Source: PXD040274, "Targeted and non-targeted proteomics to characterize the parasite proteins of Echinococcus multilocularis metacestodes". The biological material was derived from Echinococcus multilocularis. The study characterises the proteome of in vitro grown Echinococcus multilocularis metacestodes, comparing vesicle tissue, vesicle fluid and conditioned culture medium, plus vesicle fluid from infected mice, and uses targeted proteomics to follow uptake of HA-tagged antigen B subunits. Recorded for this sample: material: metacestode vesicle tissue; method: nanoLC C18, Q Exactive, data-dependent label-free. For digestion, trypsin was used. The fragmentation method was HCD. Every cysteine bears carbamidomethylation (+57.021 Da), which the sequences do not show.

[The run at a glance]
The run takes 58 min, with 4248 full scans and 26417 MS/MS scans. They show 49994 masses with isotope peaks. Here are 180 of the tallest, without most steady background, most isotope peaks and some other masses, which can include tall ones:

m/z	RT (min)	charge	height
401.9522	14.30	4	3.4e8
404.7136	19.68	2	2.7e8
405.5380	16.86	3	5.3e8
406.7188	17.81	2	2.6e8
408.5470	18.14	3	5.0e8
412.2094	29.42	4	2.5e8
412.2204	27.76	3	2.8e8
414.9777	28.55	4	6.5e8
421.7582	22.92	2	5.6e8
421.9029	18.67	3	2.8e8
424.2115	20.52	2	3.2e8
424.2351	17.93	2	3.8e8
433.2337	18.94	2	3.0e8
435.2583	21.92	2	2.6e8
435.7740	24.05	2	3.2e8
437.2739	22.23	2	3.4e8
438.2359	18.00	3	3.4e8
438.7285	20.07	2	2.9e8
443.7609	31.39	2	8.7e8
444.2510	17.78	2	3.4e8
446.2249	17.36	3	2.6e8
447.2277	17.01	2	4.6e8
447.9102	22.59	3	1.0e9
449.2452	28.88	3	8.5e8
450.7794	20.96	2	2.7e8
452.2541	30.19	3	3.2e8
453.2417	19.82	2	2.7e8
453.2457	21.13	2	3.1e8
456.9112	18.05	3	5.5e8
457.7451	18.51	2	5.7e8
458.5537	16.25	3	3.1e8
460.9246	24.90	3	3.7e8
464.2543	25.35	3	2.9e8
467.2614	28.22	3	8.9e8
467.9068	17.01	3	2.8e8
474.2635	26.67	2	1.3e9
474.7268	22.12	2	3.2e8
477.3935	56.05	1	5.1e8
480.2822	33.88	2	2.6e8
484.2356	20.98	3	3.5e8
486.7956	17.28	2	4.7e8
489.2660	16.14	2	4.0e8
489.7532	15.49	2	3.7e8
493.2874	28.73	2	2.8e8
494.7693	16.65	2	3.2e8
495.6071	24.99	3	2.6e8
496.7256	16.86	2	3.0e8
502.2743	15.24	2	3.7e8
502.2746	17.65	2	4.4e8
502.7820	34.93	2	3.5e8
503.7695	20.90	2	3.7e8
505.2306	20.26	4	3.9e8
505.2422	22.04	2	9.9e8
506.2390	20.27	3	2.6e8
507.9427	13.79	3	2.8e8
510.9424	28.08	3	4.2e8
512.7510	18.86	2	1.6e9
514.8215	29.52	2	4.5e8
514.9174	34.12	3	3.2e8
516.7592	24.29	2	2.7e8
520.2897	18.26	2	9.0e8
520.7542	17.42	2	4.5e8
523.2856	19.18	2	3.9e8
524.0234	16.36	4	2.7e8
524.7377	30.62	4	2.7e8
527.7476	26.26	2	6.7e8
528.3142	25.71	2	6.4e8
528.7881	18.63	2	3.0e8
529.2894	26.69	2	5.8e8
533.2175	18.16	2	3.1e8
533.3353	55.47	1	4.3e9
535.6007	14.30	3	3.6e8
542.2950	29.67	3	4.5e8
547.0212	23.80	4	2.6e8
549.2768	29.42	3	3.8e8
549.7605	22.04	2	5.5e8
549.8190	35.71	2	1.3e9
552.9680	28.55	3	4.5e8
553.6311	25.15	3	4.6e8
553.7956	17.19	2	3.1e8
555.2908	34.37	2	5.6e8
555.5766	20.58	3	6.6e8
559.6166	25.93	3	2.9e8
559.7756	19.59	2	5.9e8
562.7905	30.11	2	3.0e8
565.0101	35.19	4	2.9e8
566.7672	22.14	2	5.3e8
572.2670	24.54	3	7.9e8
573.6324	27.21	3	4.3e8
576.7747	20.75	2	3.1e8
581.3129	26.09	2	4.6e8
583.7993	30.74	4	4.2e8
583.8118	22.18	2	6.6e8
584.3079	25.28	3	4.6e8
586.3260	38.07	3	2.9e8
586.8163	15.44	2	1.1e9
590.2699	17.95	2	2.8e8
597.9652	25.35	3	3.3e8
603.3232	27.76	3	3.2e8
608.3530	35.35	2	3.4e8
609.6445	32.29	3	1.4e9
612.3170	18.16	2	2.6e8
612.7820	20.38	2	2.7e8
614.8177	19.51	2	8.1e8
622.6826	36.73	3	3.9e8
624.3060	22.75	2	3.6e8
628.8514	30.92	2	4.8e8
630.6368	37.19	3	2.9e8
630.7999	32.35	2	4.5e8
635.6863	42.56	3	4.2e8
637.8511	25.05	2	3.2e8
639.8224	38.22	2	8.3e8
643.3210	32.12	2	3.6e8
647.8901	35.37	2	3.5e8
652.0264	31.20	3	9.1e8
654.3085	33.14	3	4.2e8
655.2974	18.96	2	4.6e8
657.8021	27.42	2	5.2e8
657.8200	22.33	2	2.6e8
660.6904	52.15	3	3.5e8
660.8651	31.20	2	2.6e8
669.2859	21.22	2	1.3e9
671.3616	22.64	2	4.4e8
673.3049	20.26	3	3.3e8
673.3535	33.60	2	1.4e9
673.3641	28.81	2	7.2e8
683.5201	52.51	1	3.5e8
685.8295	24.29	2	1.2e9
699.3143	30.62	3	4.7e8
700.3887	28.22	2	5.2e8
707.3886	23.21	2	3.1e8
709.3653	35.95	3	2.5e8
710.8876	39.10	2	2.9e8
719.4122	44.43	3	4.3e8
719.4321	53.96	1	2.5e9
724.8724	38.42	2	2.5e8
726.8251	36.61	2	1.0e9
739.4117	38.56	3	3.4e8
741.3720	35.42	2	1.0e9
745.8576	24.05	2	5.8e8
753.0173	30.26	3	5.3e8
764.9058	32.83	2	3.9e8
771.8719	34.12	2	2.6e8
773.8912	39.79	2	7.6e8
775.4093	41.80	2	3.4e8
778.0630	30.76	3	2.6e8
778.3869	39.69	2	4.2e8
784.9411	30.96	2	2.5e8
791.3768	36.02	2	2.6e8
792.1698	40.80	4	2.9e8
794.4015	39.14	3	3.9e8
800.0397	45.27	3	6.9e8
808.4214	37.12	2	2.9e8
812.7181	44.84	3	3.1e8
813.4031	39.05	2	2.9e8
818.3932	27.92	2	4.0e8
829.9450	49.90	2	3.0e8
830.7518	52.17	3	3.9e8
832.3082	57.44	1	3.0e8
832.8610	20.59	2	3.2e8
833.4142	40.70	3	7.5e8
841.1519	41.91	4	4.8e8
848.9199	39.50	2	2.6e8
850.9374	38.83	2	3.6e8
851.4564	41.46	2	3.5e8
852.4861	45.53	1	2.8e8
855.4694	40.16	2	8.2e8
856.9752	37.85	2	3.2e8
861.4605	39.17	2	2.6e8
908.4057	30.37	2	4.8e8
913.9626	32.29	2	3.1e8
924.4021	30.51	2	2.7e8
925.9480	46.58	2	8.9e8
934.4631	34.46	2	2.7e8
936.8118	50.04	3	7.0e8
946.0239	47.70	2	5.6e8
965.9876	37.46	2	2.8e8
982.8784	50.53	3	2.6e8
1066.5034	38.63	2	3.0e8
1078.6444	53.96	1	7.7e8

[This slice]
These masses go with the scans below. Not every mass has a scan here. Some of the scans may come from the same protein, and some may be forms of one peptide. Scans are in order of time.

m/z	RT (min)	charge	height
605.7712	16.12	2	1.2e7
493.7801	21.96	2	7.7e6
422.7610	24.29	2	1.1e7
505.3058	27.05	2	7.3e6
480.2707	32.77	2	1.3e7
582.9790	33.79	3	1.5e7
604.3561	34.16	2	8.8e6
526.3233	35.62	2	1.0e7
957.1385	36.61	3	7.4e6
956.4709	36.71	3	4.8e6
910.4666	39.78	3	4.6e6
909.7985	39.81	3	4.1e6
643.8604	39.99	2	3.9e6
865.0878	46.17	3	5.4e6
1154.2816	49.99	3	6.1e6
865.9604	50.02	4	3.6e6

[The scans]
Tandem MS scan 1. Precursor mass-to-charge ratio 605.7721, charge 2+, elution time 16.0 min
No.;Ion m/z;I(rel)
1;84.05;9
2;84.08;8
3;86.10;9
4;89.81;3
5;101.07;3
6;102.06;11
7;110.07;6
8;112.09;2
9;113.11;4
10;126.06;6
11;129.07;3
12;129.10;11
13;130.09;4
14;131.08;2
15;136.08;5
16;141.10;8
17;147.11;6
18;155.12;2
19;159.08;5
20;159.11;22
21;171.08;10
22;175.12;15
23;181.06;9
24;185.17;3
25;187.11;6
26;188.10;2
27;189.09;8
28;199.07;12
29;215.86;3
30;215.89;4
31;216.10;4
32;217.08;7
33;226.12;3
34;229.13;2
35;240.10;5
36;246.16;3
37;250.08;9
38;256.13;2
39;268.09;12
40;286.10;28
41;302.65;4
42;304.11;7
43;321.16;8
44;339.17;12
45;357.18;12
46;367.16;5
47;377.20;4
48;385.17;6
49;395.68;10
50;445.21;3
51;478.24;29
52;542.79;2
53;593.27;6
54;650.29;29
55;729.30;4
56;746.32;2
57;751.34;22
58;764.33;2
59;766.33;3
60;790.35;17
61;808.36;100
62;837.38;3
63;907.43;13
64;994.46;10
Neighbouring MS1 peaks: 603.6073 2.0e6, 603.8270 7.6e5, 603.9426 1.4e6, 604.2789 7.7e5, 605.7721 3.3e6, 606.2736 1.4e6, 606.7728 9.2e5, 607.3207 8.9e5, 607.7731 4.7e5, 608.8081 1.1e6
ID: ESSVGTGDTMAR 0.99
Protein: Expressed conserved protein (EmuJ_000701500, A0A068Y8B9)
Peak identities: {"84.05": "imm. E-H2O", "102.06": "a1", "112.09": "imm. R-NH3", "131.08": "internal-GT-CO", "159.08": "internal-GT", "159.11": "internal-SV-CO", "175.12": "y1", "187.11": "internal-SV", "189.09": "a2", "199.07": "b2-H2O", "216.10": "internal-GTG", "217.08": "b2", "229.13": "y2-NH3", "246.16": "y2", "286.10": "b3-H2O", "304.11": "b3", "377.20": "y3", "385.17": "b4-H2O", "395.68": "y8-H2O++", "445.21": "y9-H2O++", "478.24": "y4", "593.27": "y5", "650.29": "y6", "751.34": "y7", "790.35": "y8-H2O", "808.36": "y8", "907.43": "y9", "994.46": "y10"}

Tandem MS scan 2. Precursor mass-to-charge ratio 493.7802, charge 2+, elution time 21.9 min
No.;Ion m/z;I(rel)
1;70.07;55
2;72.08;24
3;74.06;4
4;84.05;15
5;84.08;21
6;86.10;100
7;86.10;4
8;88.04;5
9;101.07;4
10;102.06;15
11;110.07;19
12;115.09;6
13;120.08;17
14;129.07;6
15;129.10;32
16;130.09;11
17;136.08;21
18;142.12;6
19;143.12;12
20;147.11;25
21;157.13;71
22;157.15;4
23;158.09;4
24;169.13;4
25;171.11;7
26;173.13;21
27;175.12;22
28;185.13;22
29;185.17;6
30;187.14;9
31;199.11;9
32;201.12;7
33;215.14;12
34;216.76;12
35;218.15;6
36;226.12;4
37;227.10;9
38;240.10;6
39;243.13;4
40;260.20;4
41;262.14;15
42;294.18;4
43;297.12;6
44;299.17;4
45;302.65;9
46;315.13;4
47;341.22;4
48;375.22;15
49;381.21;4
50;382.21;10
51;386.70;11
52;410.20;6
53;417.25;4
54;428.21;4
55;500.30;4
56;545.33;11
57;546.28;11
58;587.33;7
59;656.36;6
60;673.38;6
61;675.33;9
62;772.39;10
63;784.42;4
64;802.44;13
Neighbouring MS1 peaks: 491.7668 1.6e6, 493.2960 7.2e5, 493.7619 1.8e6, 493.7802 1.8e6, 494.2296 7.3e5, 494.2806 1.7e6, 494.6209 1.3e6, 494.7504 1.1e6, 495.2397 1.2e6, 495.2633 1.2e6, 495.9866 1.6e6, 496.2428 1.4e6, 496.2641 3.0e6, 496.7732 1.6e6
ID: ALEQGIIDK 0.99
Protein: Expressed conserved protein (EmuJ_000701500, A0A068Y8B9)
Peak identities: {"84.05": "imm. E-H2O", "84.08": "imm. K-NH3", "86.10": "imm. L/I", "88.04": "imm. D", "101.07": "imm. Q", "102.06": "imm. E", "129.10": "y1-H2O", "130.09": "y1-NH3", "147.11": "y1", "157.13": "a2", "185.13": "b2", "262.14": "y2", "297.12": "internal-EQG-H2O", "299.17": "internal-QGI", "315.13": "internal-EQG", "375.22": "y3", "428.21": "internal-LEQG", "545.33": "y5", "656.36": "y6-NH3", "673.38": "y6", "784.42": "y7-H2O", "802.44": "y7"}

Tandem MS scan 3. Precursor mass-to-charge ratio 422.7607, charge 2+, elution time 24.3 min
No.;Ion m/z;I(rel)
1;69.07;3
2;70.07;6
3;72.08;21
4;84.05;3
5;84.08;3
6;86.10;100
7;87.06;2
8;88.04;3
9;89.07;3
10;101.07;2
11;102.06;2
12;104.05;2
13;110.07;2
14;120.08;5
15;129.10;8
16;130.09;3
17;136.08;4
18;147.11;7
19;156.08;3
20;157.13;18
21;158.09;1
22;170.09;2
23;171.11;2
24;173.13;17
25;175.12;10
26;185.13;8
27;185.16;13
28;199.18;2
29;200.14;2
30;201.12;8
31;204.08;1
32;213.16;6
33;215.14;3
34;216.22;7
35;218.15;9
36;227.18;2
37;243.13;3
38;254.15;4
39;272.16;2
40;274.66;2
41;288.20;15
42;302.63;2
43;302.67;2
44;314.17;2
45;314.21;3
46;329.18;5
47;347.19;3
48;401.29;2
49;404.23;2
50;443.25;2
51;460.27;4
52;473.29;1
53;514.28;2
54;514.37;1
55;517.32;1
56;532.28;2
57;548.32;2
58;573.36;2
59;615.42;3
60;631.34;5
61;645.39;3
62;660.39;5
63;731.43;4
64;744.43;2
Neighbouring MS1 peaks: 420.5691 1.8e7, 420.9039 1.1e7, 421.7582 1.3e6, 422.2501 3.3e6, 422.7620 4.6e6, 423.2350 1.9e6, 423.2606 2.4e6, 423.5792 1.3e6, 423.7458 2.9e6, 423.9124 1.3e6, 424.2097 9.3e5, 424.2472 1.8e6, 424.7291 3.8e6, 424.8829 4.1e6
ID: IASLLEAK 0.99
Protein: Fatty acid amide hydrolase 1 (A0A068YAJ8)
Peak identities: {"84.05": "imm. E-H2O", "84.08": "imm. K-NH3", "86.10": "imm. L/I", "102.06": "imm. E", "129.10": "y1-H2O", "130.09": "y1-NH3", "147.11": "y1", "157.13": "a2", "185.13": "b2", "199.18": "internal-LL-CO", "200.14": "y2-H2O", "201.12": "y2-NH3", "215.14": "internal-LE-CO", "218.15": "y2", "227.18": "internal-LL", "243.13": "internal-LE", "254.15": "b3-H2O", "272.16": "b3", "314.17": "internal-LEA", "314.21": "internal-SLL", "329.18": "y3-H2O", "347.19": "y3", "443.25": "y4-NH3", "460.27": "y4", "573.36": "y5", "660.39": "y6", "731.43": "y7"}

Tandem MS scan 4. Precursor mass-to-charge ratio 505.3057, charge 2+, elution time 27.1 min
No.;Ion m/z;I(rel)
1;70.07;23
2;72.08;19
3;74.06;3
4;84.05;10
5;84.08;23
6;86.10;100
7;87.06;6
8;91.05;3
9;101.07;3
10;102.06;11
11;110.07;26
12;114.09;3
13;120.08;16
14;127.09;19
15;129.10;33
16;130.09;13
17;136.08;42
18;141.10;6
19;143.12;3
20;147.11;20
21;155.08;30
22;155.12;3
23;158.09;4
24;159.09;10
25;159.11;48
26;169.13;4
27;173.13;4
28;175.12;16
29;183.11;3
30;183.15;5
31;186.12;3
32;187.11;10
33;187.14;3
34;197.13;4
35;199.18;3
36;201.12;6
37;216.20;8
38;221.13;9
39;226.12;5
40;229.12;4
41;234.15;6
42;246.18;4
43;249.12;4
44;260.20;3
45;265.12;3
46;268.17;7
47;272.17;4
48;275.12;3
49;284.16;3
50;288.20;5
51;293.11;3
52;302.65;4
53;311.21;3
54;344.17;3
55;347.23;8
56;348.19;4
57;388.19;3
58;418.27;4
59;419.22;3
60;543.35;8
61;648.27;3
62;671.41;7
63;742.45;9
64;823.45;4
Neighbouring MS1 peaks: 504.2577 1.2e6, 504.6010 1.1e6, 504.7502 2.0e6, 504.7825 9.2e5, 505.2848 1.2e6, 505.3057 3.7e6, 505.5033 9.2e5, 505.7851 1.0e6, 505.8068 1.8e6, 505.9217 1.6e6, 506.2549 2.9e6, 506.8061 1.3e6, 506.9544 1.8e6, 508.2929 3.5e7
ID: GPLAGAPVSLK 0.99
Protein: Fatty acid amide hydrolase 1 (A0A068YAJ8)
Peak identities: {"70.07": "imm. P", "72.08": "imm. V", "84.08": "imm. K-NH3", "86.10": "imm. L/I", "127.09": "a2", "129.10": "y1-H2O", "130.09": "y1-NH3", "147.11": "y1", "155.08": "b2", "159.11": "internal-VS-CO", "169.13": "internal-PV-CO", "173.13": "internal-SL-CO", "183.11": "internal-SL-H2O", "187.11": "internal-VS", "197.13": "internal-PV", "201.12": "internal-SL", "226.12": "internal-GAP", "260.20": "y2", "268.17": "b3", "284.16": "internal-PVS", "347.23": "y3", "543.35": "y5", "671.41": "y7", "742.45": "y8"}

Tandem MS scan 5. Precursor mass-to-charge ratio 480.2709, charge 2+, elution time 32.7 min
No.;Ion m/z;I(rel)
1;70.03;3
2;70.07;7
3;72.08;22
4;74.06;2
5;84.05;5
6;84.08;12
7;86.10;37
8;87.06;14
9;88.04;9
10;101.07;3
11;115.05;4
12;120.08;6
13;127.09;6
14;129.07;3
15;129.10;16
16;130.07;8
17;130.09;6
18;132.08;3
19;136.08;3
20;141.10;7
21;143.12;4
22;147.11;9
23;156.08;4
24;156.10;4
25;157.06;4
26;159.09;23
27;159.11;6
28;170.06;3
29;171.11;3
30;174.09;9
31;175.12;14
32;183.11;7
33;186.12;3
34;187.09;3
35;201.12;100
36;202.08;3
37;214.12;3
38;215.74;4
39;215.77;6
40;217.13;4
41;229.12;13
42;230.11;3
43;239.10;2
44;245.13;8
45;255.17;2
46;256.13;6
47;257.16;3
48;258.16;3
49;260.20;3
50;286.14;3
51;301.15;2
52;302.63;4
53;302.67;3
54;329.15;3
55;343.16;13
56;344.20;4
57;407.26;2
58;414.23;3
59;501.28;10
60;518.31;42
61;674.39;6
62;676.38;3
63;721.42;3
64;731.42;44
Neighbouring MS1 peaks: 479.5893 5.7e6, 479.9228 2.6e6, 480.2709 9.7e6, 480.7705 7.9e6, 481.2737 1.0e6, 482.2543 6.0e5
ID: DLGGVPFVR 0.99
Protein: Fatty acid amide hydrolase 1 (A0A068YAJ8)
Peak identities: {"70.07": "imm. P", "72.08": "imm. V", "86.10": "imm. L/I", "87.06": "internal-GG-CO", "88.04": "a1", "115.05": "internal-GG", "120.08": "imm. F", "143.12": "internal-LG-CO", "171.11": "internal-LG", "175.12": "y1", "201.12": "a2", "214.12": "internal-GGV", "217.13": "internal-PF-CO", "229.12": "b2", "245.13": "internal-PF", "257.16": "y2-NH3", "286.14": "b3", "343.16": "b4", "344.20": "internal-VPF", "501.28": "y4-NH3", "518.31": "y4", "674.39": "y6", "731.42": "y7"}

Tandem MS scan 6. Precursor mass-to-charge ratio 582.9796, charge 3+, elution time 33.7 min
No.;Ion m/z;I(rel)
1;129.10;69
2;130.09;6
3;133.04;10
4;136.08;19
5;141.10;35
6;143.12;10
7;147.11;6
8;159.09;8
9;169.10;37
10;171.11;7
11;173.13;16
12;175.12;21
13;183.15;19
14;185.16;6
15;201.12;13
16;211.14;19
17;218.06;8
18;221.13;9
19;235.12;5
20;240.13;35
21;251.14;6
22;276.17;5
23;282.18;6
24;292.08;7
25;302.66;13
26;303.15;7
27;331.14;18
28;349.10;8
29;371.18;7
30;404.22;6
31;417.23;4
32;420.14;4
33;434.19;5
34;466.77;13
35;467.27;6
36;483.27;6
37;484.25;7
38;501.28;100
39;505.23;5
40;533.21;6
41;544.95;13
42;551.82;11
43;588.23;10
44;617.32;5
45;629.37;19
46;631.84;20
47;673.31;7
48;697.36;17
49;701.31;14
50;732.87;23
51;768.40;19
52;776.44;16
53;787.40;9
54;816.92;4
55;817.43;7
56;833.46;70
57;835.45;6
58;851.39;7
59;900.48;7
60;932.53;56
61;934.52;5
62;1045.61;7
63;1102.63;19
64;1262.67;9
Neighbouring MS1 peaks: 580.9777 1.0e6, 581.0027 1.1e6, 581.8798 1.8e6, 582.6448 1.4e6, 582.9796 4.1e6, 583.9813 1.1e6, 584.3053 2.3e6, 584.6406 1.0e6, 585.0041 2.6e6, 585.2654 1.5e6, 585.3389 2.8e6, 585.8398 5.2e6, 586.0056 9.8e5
ID: LPAAMCGIVGFKPTAGR at M+1 0.99
Protein: Fatty acid amide hydrolase 1 (A0A068YAJ8)
Peak identities: {"133.04": "imm. C(cam)", "141.10": "internal-PA-CO", "143.12": "internal-GI-CO", "169.10": "internal-PA", "171.11": "internal-GI", "175.12": "y1", "183.15": "a2", "211.14": "b2", "218.06": "internal-CG", "240.13": "internal-PAA", "251.14": "y5++", "276.17": "internal-FK", "282.18": "b3", "292.08": "internal-MC", "331.14": "internal-CGI", "349.10": "internal-MCG", "371.18": "internal-PAAM", "404.22": "y4", "417.23": "y8++", "420.14": "internal-AMCG", "466.77": "y9++", "483.27": "y5-H2O", "484.25": "b5", "501.28": "y5", "544.95": "y16+++", "551.82": "y11++", "588.23": "internal-PAAMCG", "629.37": "y6", "631.84": "y12++", "673.31": "a7", "697.36": "y13++", "701.31": "b7", "732.87": "y14++", "768.40": "y15++", "776.44": "y7", "816.92": "y16++", "833.46": "y8", "932.53": "y9", "1045.61": "y10", "1102.63": "y11", "1262.67": "y12"}

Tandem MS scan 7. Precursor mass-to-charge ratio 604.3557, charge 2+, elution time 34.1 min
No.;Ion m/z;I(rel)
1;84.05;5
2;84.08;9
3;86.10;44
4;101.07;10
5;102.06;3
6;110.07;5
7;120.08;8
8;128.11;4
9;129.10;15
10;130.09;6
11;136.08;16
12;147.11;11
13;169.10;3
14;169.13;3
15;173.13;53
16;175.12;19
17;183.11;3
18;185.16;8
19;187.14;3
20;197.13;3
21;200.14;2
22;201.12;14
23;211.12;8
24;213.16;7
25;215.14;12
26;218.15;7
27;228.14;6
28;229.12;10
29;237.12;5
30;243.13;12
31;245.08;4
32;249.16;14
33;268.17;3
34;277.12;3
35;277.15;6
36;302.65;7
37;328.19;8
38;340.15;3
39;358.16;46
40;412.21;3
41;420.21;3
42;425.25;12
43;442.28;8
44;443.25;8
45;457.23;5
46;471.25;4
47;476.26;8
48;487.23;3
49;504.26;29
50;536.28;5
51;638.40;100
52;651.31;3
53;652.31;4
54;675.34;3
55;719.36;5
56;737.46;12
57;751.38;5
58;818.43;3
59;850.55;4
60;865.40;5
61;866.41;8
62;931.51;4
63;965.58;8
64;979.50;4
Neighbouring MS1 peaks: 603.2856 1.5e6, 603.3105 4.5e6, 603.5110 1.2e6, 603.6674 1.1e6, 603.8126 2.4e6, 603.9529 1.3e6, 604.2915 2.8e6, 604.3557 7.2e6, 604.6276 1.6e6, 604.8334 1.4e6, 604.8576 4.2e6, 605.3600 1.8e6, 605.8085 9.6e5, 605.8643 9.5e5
ID: LEDLVPVPAVR 0.99
Protein: Fatty acid amide hydrolase 1 (A0A068YAJ8)
Peak identities: {"84.05": "imm. E-H2O", "86.10": "imm. L/I", "102.06": "imm. E", "169.10": "internal-PA", "169.13": "internal-VP-CO", "175.12": "y1", "185.16": "internal-LV-CO", "197.13": "internal-VP", "201.12": "internal-DL-CO", "213.16": "internal-LV", "215.14": "a2", "229.12": "internal-DL", "243.13": "b2", "245.08": "internal-ED", "268.17": "internal-VPA", "328.19": "internal-DLV", "340.15": "b3-H2O", "358.16": "b3", "425.25": "y4-NH3", "442.28": "y4", "443.25": "a4", "457.23": "internal-EDLV", "471.25": "b4", "638.40": "y6", "737.46": "y7", "850.55": "y8", "965.58": "y9"}

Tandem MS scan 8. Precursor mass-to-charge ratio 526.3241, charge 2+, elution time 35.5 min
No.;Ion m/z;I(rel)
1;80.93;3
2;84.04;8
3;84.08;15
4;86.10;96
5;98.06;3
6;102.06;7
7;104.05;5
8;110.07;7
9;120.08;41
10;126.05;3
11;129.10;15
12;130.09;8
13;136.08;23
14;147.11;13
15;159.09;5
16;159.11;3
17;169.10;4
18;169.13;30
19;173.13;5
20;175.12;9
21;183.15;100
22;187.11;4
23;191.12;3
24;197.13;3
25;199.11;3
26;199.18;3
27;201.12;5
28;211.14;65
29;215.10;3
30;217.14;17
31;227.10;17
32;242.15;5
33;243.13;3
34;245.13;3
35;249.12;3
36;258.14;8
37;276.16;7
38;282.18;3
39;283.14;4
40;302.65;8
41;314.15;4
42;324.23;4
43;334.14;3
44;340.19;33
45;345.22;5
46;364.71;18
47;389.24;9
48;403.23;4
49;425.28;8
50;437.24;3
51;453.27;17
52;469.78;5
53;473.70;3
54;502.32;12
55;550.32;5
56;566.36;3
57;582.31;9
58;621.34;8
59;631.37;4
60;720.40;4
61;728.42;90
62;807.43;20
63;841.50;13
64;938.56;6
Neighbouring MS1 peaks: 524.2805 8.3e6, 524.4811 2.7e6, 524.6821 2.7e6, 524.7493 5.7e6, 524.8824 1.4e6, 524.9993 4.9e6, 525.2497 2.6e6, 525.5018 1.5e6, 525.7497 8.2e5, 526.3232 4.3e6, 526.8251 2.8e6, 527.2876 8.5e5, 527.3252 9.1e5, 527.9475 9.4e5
ID: LPLPELIEK 0.99
Protein: Fatty acid amide hydrolase 1 (A0A068YAJ8)
Peak identities: {"84.04": "imm. E-H2O", "84.08": "imm. K-NH3", "86.10": "imm. L/I", "102.06": "imm. E", "129.10": "y1-H2O", "130.09": "y1-NH3", "147.11": "y1", "183.15": "a2", "199.11": "internal-PE-CO", "211.14": "b2", "227.10": "internal-PE", "243.13": "internal-EL", "258.14": "y2-H2O", "276.16": "y2", "324.23": "b3", "340.19": "internal-LPE", "364.71": "y6++", "389.24": "y3", "437.24": "internal-PLPE", "453.27": "internal-LPEL", "469.78": "y8++", "502.32": "y4", "550.32": "b5", "582.31": "internal-PELIE", "631.37": "y5", "728.42": "y6", "841.50": "y7", "938.56": "y8"}

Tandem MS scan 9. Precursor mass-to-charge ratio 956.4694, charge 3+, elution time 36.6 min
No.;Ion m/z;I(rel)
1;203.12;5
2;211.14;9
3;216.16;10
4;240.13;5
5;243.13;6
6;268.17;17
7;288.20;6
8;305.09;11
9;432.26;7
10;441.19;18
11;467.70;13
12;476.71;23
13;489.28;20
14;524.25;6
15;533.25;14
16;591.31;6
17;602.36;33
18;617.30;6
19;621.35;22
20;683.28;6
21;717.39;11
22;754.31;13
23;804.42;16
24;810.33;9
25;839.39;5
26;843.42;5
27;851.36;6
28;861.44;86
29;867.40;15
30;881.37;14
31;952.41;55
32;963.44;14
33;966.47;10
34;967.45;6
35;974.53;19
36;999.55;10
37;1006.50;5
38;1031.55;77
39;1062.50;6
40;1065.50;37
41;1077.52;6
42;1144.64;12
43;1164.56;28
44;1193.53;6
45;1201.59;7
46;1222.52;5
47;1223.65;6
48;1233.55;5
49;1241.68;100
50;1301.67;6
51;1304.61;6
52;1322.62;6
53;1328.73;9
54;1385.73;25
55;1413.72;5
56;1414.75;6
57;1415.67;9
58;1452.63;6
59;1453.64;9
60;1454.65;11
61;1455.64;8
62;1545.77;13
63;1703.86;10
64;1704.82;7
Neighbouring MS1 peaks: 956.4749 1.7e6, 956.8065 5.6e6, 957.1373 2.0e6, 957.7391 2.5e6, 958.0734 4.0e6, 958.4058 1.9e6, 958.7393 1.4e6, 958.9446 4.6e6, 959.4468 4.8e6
ID: TPHGSSGGEAALVSACGSPLGLGSDLGGSIR 0.99
Protein: Fatty acid amide hydrolase 1 (A0A068YAJ8)
Peak identities: {"211.14": "internal-PL", "268.17": "internal-PLG", "288.20": "y2", "305.09": "internal-CGS", "432.26": "y4", "441.19": "b10++", "467.70": "b11-H2O++", "476.71": "b11++", "489.28": "y5", "524.25": "b12-H2O++", "533.25": "b12++", "602.36": "y6", "617.30": "b14-H2O++", "621.35": "y13++", "717.39": "y7", "804.42": "y8", "810.33": "b9", "843.42": "y9-H2O", "861.44": "y9", "881.37": "b10", "952.41": "b11", "974.53": "y10", "1031.55": "y11", "1065.50": "b12", "1144.64": "y12", "1164.56": "b13", "1241.68": "y13", "1304.61": "b15-H2O", "1322.62": "b15", "1328.73": "y14", "1385.73": "y15", "1545.77": "y16", "1703.86": "y18"}

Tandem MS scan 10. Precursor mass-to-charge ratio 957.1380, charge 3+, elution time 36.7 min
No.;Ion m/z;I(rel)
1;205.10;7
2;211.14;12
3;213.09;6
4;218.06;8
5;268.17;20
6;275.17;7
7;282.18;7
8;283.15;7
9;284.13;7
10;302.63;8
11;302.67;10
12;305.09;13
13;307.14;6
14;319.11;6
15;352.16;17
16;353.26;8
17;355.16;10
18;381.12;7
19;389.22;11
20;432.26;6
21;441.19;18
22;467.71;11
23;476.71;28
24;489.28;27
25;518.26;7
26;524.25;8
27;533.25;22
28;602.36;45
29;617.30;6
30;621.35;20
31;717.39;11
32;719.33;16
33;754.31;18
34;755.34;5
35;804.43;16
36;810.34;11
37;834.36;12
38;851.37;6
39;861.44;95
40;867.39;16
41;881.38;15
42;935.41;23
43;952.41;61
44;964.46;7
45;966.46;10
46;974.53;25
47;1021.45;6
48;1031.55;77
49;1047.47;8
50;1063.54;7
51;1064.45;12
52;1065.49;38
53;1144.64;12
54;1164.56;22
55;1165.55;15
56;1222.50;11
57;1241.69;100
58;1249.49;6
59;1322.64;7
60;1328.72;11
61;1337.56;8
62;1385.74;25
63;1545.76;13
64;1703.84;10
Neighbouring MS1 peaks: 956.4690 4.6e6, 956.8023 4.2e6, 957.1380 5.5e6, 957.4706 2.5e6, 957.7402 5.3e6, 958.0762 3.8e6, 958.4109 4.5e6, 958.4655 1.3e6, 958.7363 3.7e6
ID: TPHGSSGGEAALVSACGSPLGLGSDLGGSIR at M+2 0.99
Protein: Fatty acid amide hydrolase 1 (A0A068YAJ8)
Peak identities: {"211.14": "internal-PL", "218.06": "internal-CG", "268.17": "internal-PLG", "284.13": "b6++", "305.09": "internal-CGS", "319.11": "internal-SAC", "432.26": "y4", "441.19": "b10++", "467.71": "b11-H2O++", "476.71": "b11++", "489.28": "y5", "524.25": "b12-H2O++", "533.25": "b12++", "602.36": "y6", "617.30": "b14-H2O++", "621.35": "y13++", "717.39": "y7", "804.43": "y8", "810.34": "b9", "861.44": "y9", "881.38": "b10", "952.41": "b11", "974.53": "y10", "1031.55": "y11", "1065.49": "b12", "1144.64": "y12", "1164.56": "b13", "1241.69": "y13", "1322.64": "b15", "1328.72": "y14", "1385.74": "y15", "1545.76": "y16", "1703.84": "y18"}

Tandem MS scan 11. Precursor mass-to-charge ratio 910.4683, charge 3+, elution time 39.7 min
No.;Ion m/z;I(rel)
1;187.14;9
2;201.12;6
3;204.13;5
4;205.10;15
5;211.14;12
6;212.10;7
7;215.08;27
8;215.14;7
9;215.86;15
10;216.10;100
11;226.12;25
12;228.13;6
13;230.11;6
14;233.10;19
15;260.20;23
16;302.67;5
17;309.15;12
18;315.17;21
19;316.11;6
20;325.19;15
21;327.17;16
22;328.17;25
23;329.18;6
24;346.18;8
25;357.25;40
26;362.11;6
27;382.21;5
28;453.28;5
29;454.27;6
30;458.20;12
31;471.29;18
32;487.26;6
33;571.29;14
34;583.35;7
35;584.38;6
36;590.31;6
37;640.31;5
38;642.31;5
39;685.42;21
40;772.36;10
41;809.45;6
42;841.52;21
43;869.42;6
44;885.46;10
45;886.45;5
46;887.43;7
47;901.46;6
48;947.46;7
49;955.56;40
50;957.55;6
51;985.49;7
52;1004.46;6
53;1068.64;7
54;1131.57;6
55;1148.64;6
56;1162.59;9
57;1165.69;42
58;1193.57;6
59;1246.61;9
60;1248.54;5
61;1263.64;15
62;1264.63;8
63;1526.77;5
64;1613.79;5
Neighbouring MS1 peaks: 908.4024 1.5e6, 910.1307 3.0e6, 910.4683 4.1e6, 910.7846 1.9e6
ID: TNVPQTMLSTQCSNPINGVTLNPLK at M+2 0.98
Protein: Fatty acid amide hydrolase 1 (A0A068YAJ8)
Peak identities: {"187.14": "internal-TL-CO", "201.12": "internal-LS", "205.10": "internal-TM-CO", "211.14": "internal-PI", "212.10": "internal-NP", "215.08": "internal-TM-H2O", "215.14": "internal-TL", "216.10": "b2", "226.12": "internal-PQ", "228.13": "internal-IN", "230.11": "internal-QT", "233.10": "internal-TM", "260.20": "y2", "309.15": "internal-PQT-H2O", "315.17": "b3", "325.19": "internal-VPQ", "327.17": "internal-PQT", "328.17": "internal-TML-H2O", "346.18": "internal-TML", "357.25": "y3", "362.11": "internal-CSN", "382.21": "internal-PING", "453.28": "y4-H2O", "454.27": "y4-NH3", "458.20": "internal-PQTM", "471.29": "y4", "571.29": "internal-PQTML", "583.35": "y11++", "584.38": "y5", "685.42": "y6", "772.36": "b7", "841.52": "y8", "955.56": "y9", "1068.64": "y10", "1165.69": "y11"}

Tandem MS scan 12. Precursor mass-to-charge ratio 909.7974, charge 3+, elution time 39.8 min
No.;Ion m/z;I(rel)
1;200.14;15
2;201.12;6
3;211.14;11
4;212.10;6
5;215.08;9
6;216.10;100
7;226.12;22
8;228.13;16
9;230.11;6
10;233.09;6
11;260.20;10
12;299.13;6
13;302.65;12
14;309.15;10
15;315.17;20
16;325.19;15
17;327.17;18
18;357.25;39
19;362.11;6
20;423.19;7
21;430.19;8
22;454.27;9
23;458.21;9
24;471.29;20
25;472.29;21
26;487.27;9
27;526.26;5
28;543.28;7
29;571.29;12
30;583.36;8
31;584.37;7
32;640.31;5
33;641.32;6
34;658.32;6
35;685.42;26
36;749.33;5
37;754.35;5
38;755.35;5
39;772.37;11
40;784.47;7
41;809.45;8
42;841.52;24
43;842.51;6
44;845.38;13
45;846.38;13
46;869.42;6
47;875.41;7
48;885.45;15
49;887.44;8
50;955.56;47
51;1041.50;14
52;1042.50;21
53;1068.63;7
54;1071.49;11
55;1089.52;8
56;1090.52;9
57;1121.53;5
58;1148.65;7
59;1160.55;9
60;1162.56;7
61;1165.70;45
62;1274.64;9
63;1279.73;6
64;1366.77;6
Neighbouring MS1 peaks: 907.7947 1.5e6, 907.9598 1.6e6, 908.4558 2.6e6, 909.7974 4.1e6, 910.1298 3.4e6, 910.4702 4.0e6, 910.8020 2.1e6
ID: TNVPQTMLSTQCSNPINGVTLNPLK 0.99
Protein: Fatty acid amide hydrolase 1 (A0A068YAJ8)
Peak identities: {"200.14": "internal-IN-CO", "201.12": "internal-LS", "211.14": "internal-PI", "212.10": "internal-NP", "215.08": "internal-TM-H2O", "216.10": "b2", "226.12": "internal-PQ", "228.13": "internal-IN", "230.11": "internal-QT", "233.09": "internal-TM", "260.20": "y2", "299.13": "internal-SNP", "309.15": "internal-PQT-H2O", "315.17": "b3", "325.19": "internal-VPQ", "327.17": "internal-PQT", "357.25": "y3", "362.11": "internal-CSN", "454.27": "y4-NH3", "458.21": "internal-PQTM", "471.29": "y4", "571.29": "internal-PQTML", "583.36": "y11++", "584.37": "y5", "641.32": "b6", "658.32": "internal-PQTMLS", "685.42": "y6", "754.35": "b7-H2O", "772.37": "b7", "841.52": "y8", "885.45": "b8", "955.56": "y9", "1068.63": "y10", "1165.70": "y11", "1279.73": "y12", "1366.77": "y13"}

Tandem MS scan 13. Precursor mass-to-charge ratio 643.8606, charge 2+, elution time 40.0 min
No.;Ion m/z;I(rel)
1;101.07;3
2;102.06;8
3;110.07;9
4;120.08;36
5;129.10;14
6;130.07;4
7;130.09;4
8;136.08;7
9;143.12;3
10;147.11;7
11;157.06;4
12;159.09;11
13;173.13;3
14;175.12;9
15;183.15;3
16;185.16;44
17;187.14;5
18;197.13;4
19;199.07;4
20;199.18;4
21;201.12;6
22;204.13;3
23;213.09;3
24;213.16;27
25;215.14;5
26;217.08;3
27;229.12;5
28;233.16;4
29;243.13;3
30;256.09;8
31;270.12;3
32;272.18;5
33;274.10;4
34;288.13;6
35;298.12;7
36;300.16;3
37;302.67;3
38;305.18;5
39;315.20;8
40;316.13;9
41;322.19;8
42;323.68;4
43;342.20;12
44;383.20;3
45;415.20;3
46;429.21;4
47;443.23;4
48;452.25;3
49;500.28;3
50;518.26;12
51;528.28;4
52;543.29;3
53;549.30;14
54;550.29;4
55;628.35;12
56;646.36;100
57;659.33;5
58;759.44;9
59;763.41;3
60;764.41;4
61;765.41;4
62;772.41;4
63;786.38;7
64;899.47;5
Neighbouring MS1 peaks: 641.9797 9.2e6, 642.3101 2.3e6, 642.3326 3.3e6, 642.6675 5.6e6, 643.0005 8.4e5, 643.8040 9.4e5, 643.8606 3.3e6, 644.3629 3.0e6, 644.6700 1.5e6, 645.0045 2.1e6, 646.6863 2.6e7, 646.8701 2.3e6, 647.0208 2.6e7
ID: LVEWIPPFTGK 0.99
Protein: Fatty acid amide hydrolase 1 (A0A068YAJ8)
Peak identities: {"102.06": "imm. E", "120.08": "imm. F", "129.10": "y1-H2O", "130.09": "y1-NH3", "147.11": "y1", "159.09": "imm. W", "185.16": "a2", "201.12": "internal-VE-CO", "204.13": "y2", "213.16": "b2", "229.12": "internal-VE", "288.13": "internal-EW-CO", "298.12": "internal-EW-H2O", "305.18": "y3", "316.13": "internal-EW", "323.68": "y6++", "342.20": "b3", "415.20": "internal-VEW", "443.23": "internal-PPFT", "452.25": "y4", "528.28": "b4", "549.30": "y5", "628.35": "y6-H2O", "646.36": "y6", "759.44": "y7"}

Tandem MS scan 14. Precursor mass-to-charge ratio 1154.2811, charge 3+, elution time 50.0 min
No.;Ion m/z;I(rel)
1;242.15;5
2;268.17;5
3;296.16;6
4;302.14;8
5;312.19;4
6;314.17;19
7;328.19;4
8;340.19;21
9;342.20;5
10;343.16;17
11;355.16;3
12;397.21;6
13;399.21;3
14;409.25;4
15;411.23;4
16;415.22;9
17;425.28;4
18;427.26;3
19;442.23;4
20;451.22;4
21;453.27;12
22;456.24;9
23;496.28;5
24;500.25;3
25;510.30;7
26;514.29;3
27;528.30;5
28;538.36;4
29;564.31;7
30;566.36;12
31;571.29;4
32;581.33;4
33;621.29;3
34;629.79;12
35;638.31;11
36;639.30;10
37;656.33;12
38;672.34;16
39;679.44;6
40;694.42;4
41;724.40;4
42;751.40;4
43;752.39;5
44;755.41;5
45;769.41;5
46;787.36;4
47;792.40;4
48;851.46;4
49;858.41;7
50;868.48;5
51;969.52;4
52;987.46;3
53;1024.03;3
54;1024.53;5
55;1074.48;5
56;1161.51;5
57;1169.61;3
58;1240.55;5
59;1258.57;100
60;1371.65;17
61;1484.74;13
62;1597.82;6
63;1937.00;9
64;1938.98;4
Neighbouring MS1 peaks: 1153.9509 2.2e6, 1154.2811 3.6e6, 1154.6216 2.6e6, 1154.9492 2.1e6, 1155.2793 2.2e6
ID: EAILNDIVSVDLIQPEIILLPSSEADTATHSR at M+1 0.99
Protein: Expressed conserved protein (EmuJ_000701500, A0A068Y8B9)
Peak identities: {"242.15": "internal-IQ", "296.16": "b3-H2O", "302.14": "internal-SVD", "314.17": "b3", "328.19": "internal-DIV", "340.19": "internal-PEI", "342.20": "internal-DLI", "343.16": "internal-LND", "355.16": "internal-QPE", "399.21": "y3", "409.25": "b4-H2O", "415.22": "internal-DIVS", "427.26": "b4", "442.23": "internal-NDIV", "453.27": "internal-PEII", "456.24": "internal-ILND", "566.36": "internal-PEIIL", "571.29": "y5", "629.79": "y12++", "638.31": "b6-H2O", "639.30": "b6-NH3", "656.33": "b6", "672.34": "y6", "679.44": "internal-PEIILL", "751.40": "b7-H2O", "769.41": "b7", "787.36": "y7", "851.46": "b8-NH3", "858.41": "y8", "868.48": "b8", "987.46": "y9", "1024.03": "y19-H2O++", "1024.53": "y19-NH3++", "1074.48": "y10", "1161.51": "y11", "1169.61": "b11", "1240.55": "y12-H2O", "1258.57": "y12", "1371.65": "y13", "1484.74": "y14", "1597.82": "y15", "1937.00": "y18"}

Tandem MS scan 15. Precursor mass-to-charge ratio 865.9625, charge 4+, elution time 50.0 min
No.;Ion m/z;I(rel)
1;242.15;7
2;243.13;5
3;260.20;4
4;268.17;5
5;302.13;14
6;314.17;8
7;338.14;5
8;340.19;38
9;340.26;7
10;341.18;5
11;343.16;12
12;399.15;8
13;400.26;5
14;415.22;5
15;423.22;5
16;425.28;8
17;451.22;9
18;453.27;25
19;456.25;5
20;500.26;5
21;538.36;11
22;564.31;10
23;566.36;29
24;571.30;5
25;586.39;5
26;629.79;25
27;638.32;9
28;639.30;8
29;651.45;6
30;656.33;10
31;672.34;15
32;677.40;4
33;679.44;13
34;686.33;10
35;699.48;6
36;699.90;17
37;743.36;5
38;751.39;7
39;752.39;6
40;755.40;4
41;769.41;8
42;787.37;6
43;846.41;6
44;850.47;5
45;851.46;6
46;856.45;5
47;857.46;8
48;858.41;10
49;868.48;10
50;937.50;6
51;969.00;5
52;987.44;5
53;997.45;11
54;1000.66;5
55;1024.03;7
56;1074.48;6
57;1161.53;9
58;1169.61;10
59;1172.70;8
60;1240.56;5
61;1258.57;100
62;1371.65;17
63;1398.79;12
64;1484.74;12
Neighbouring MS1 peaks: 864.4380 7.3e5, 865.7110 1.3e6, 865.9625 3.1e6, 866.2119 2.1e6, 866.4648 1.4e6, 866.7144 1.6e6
ID: EAILNDIVSVDLIQPEIILLPSSEADTATHSR at M+1 0.98
Protein: Expressed conserved protein (EmuJ_000701500, A0A068Y8B9)
Peak identities: {"242.15": "internal-IQ", "243.13": "internal-EI", "302.13": "internal-SVD", "314.17": "b3", "340.19": "internal-PEI", "343.16": "internal-LND", "415.22": "internal-DIVS", "453.27": "internal-PEII", "456.25": "internal-ILND", "500.26": "y4", "566.36": "internal-PEIIL", "571.30": "y5", "629.79": "y12++", "638.32": "b6-H2O", "639.30": "b6-NH3", "656.33": "b6", "672.34": "y6", "679.44": "internal-PEIILL", "686.33": "y13++", "751.39": "b7-H2O", "752.39": "b7-NH3", "769.41": "b7", "787.37": "y7", "850.47": "b8-H2O", "851.46": "b8-NH3", "858.41": "y8", "868.48": "b8", "937.50": "b9-H2O", "969.00": "y18++", "987.44": "y9", "1024.03": "y19-H2O++", "1074.48": "y10", "1161.53": "y11", "1169.61": "b11", "1240.56": "y12-H2O", "1258.57": "y12", "1371.65": "y13", "1484.74": "y14"}

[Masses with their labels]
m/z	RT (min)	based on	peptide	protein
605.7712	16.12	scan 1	ESSVGTGDTMAR	Expressed conserved protein (A0A068Y8B9)
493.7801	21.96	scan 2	ALEQGIIDK	Expressed conserved protein (A0A068Y8B9)
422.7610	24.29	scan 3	IASLLEAK	Fatty acid amide hydrolase 1 (A0A068YAJ8)
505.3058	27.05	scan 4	GPLAGAPVSLK	Fatty acid amide hydrolase 1 (A0A068YAJ8)
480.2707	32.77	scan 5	DLGGVPFVR	Fatty acid amide hydrolase 1 (A0A068YAJ8)
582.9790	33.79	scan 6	LPAAMCGIVGFKPTAGR at M+1	Fatty acid amide hydrolase 1 (A0A068YAJ8)
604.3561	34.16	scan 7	LEDLVPVPAVR	Fatty acid amide hydrolase 1 (A0A068YAJ8)
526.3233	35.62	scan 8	LPLPELIEK	Fatty acid amide hydrolase 1 (A0A068YAJ8)
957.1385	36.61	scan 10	TPHGSSGGEAALVSACGSPLGLGSDLGGSIR at M+2	Fatty acid amide hydrolase 1 (A0A068YAJ8)
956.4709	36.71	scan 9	TPHGSSGGEAALVSACGSPLGLGSDLGGSIR	Fatty acid amide hydrolase 1 (A0A068YAJ8)
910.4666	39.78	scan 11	TNVPQTMLSTQCSNPINGVTLNPLK at M+2	Fatty acid amide hydrolase 1 (A0A068YAJ8)
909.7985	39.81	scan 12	TNVPQTMLSTQCSNPINGVTLNPLK	Fatty acid amide hydrolase 1 (A0A068YAJ8)
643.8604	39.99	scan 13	LVEWIPPFTGK	Fatty acid amide hydrolase 1 (A0A068YAJ8)
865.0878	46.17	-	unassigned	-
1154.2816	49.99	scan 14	EAILNDIVSVDLIQPEIILLPSSEADTATHSR at M+1	Expressed conserved protein (A0A068Y8B9)
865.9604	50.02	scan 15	EAILNDIVSVDLIQPEIILLPSSEADTATHSR at M+1	Expressed conserved protein (A0A068Y8B9)

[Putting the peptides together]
- Scans 1, 2, 14 and 15: 3 peptides of Expressed conserved protein (EmuJ_000701500, A0A068Y8B9). These scans cover residues 3091-3099, 3124-3135 and 3146-3177 of its 3195 residues.
- Scans 3, 4, 5, 6, 7, 8, 9, 10, 11, 12 and 13: 9 peptides of Fatty acid amide hydrolase 1 (A0A068YAJ8). These scans cover residues 46-53, 76-84, 128-138, 172-205, 209-256, 327-337 and 354-364 of its 602 residues.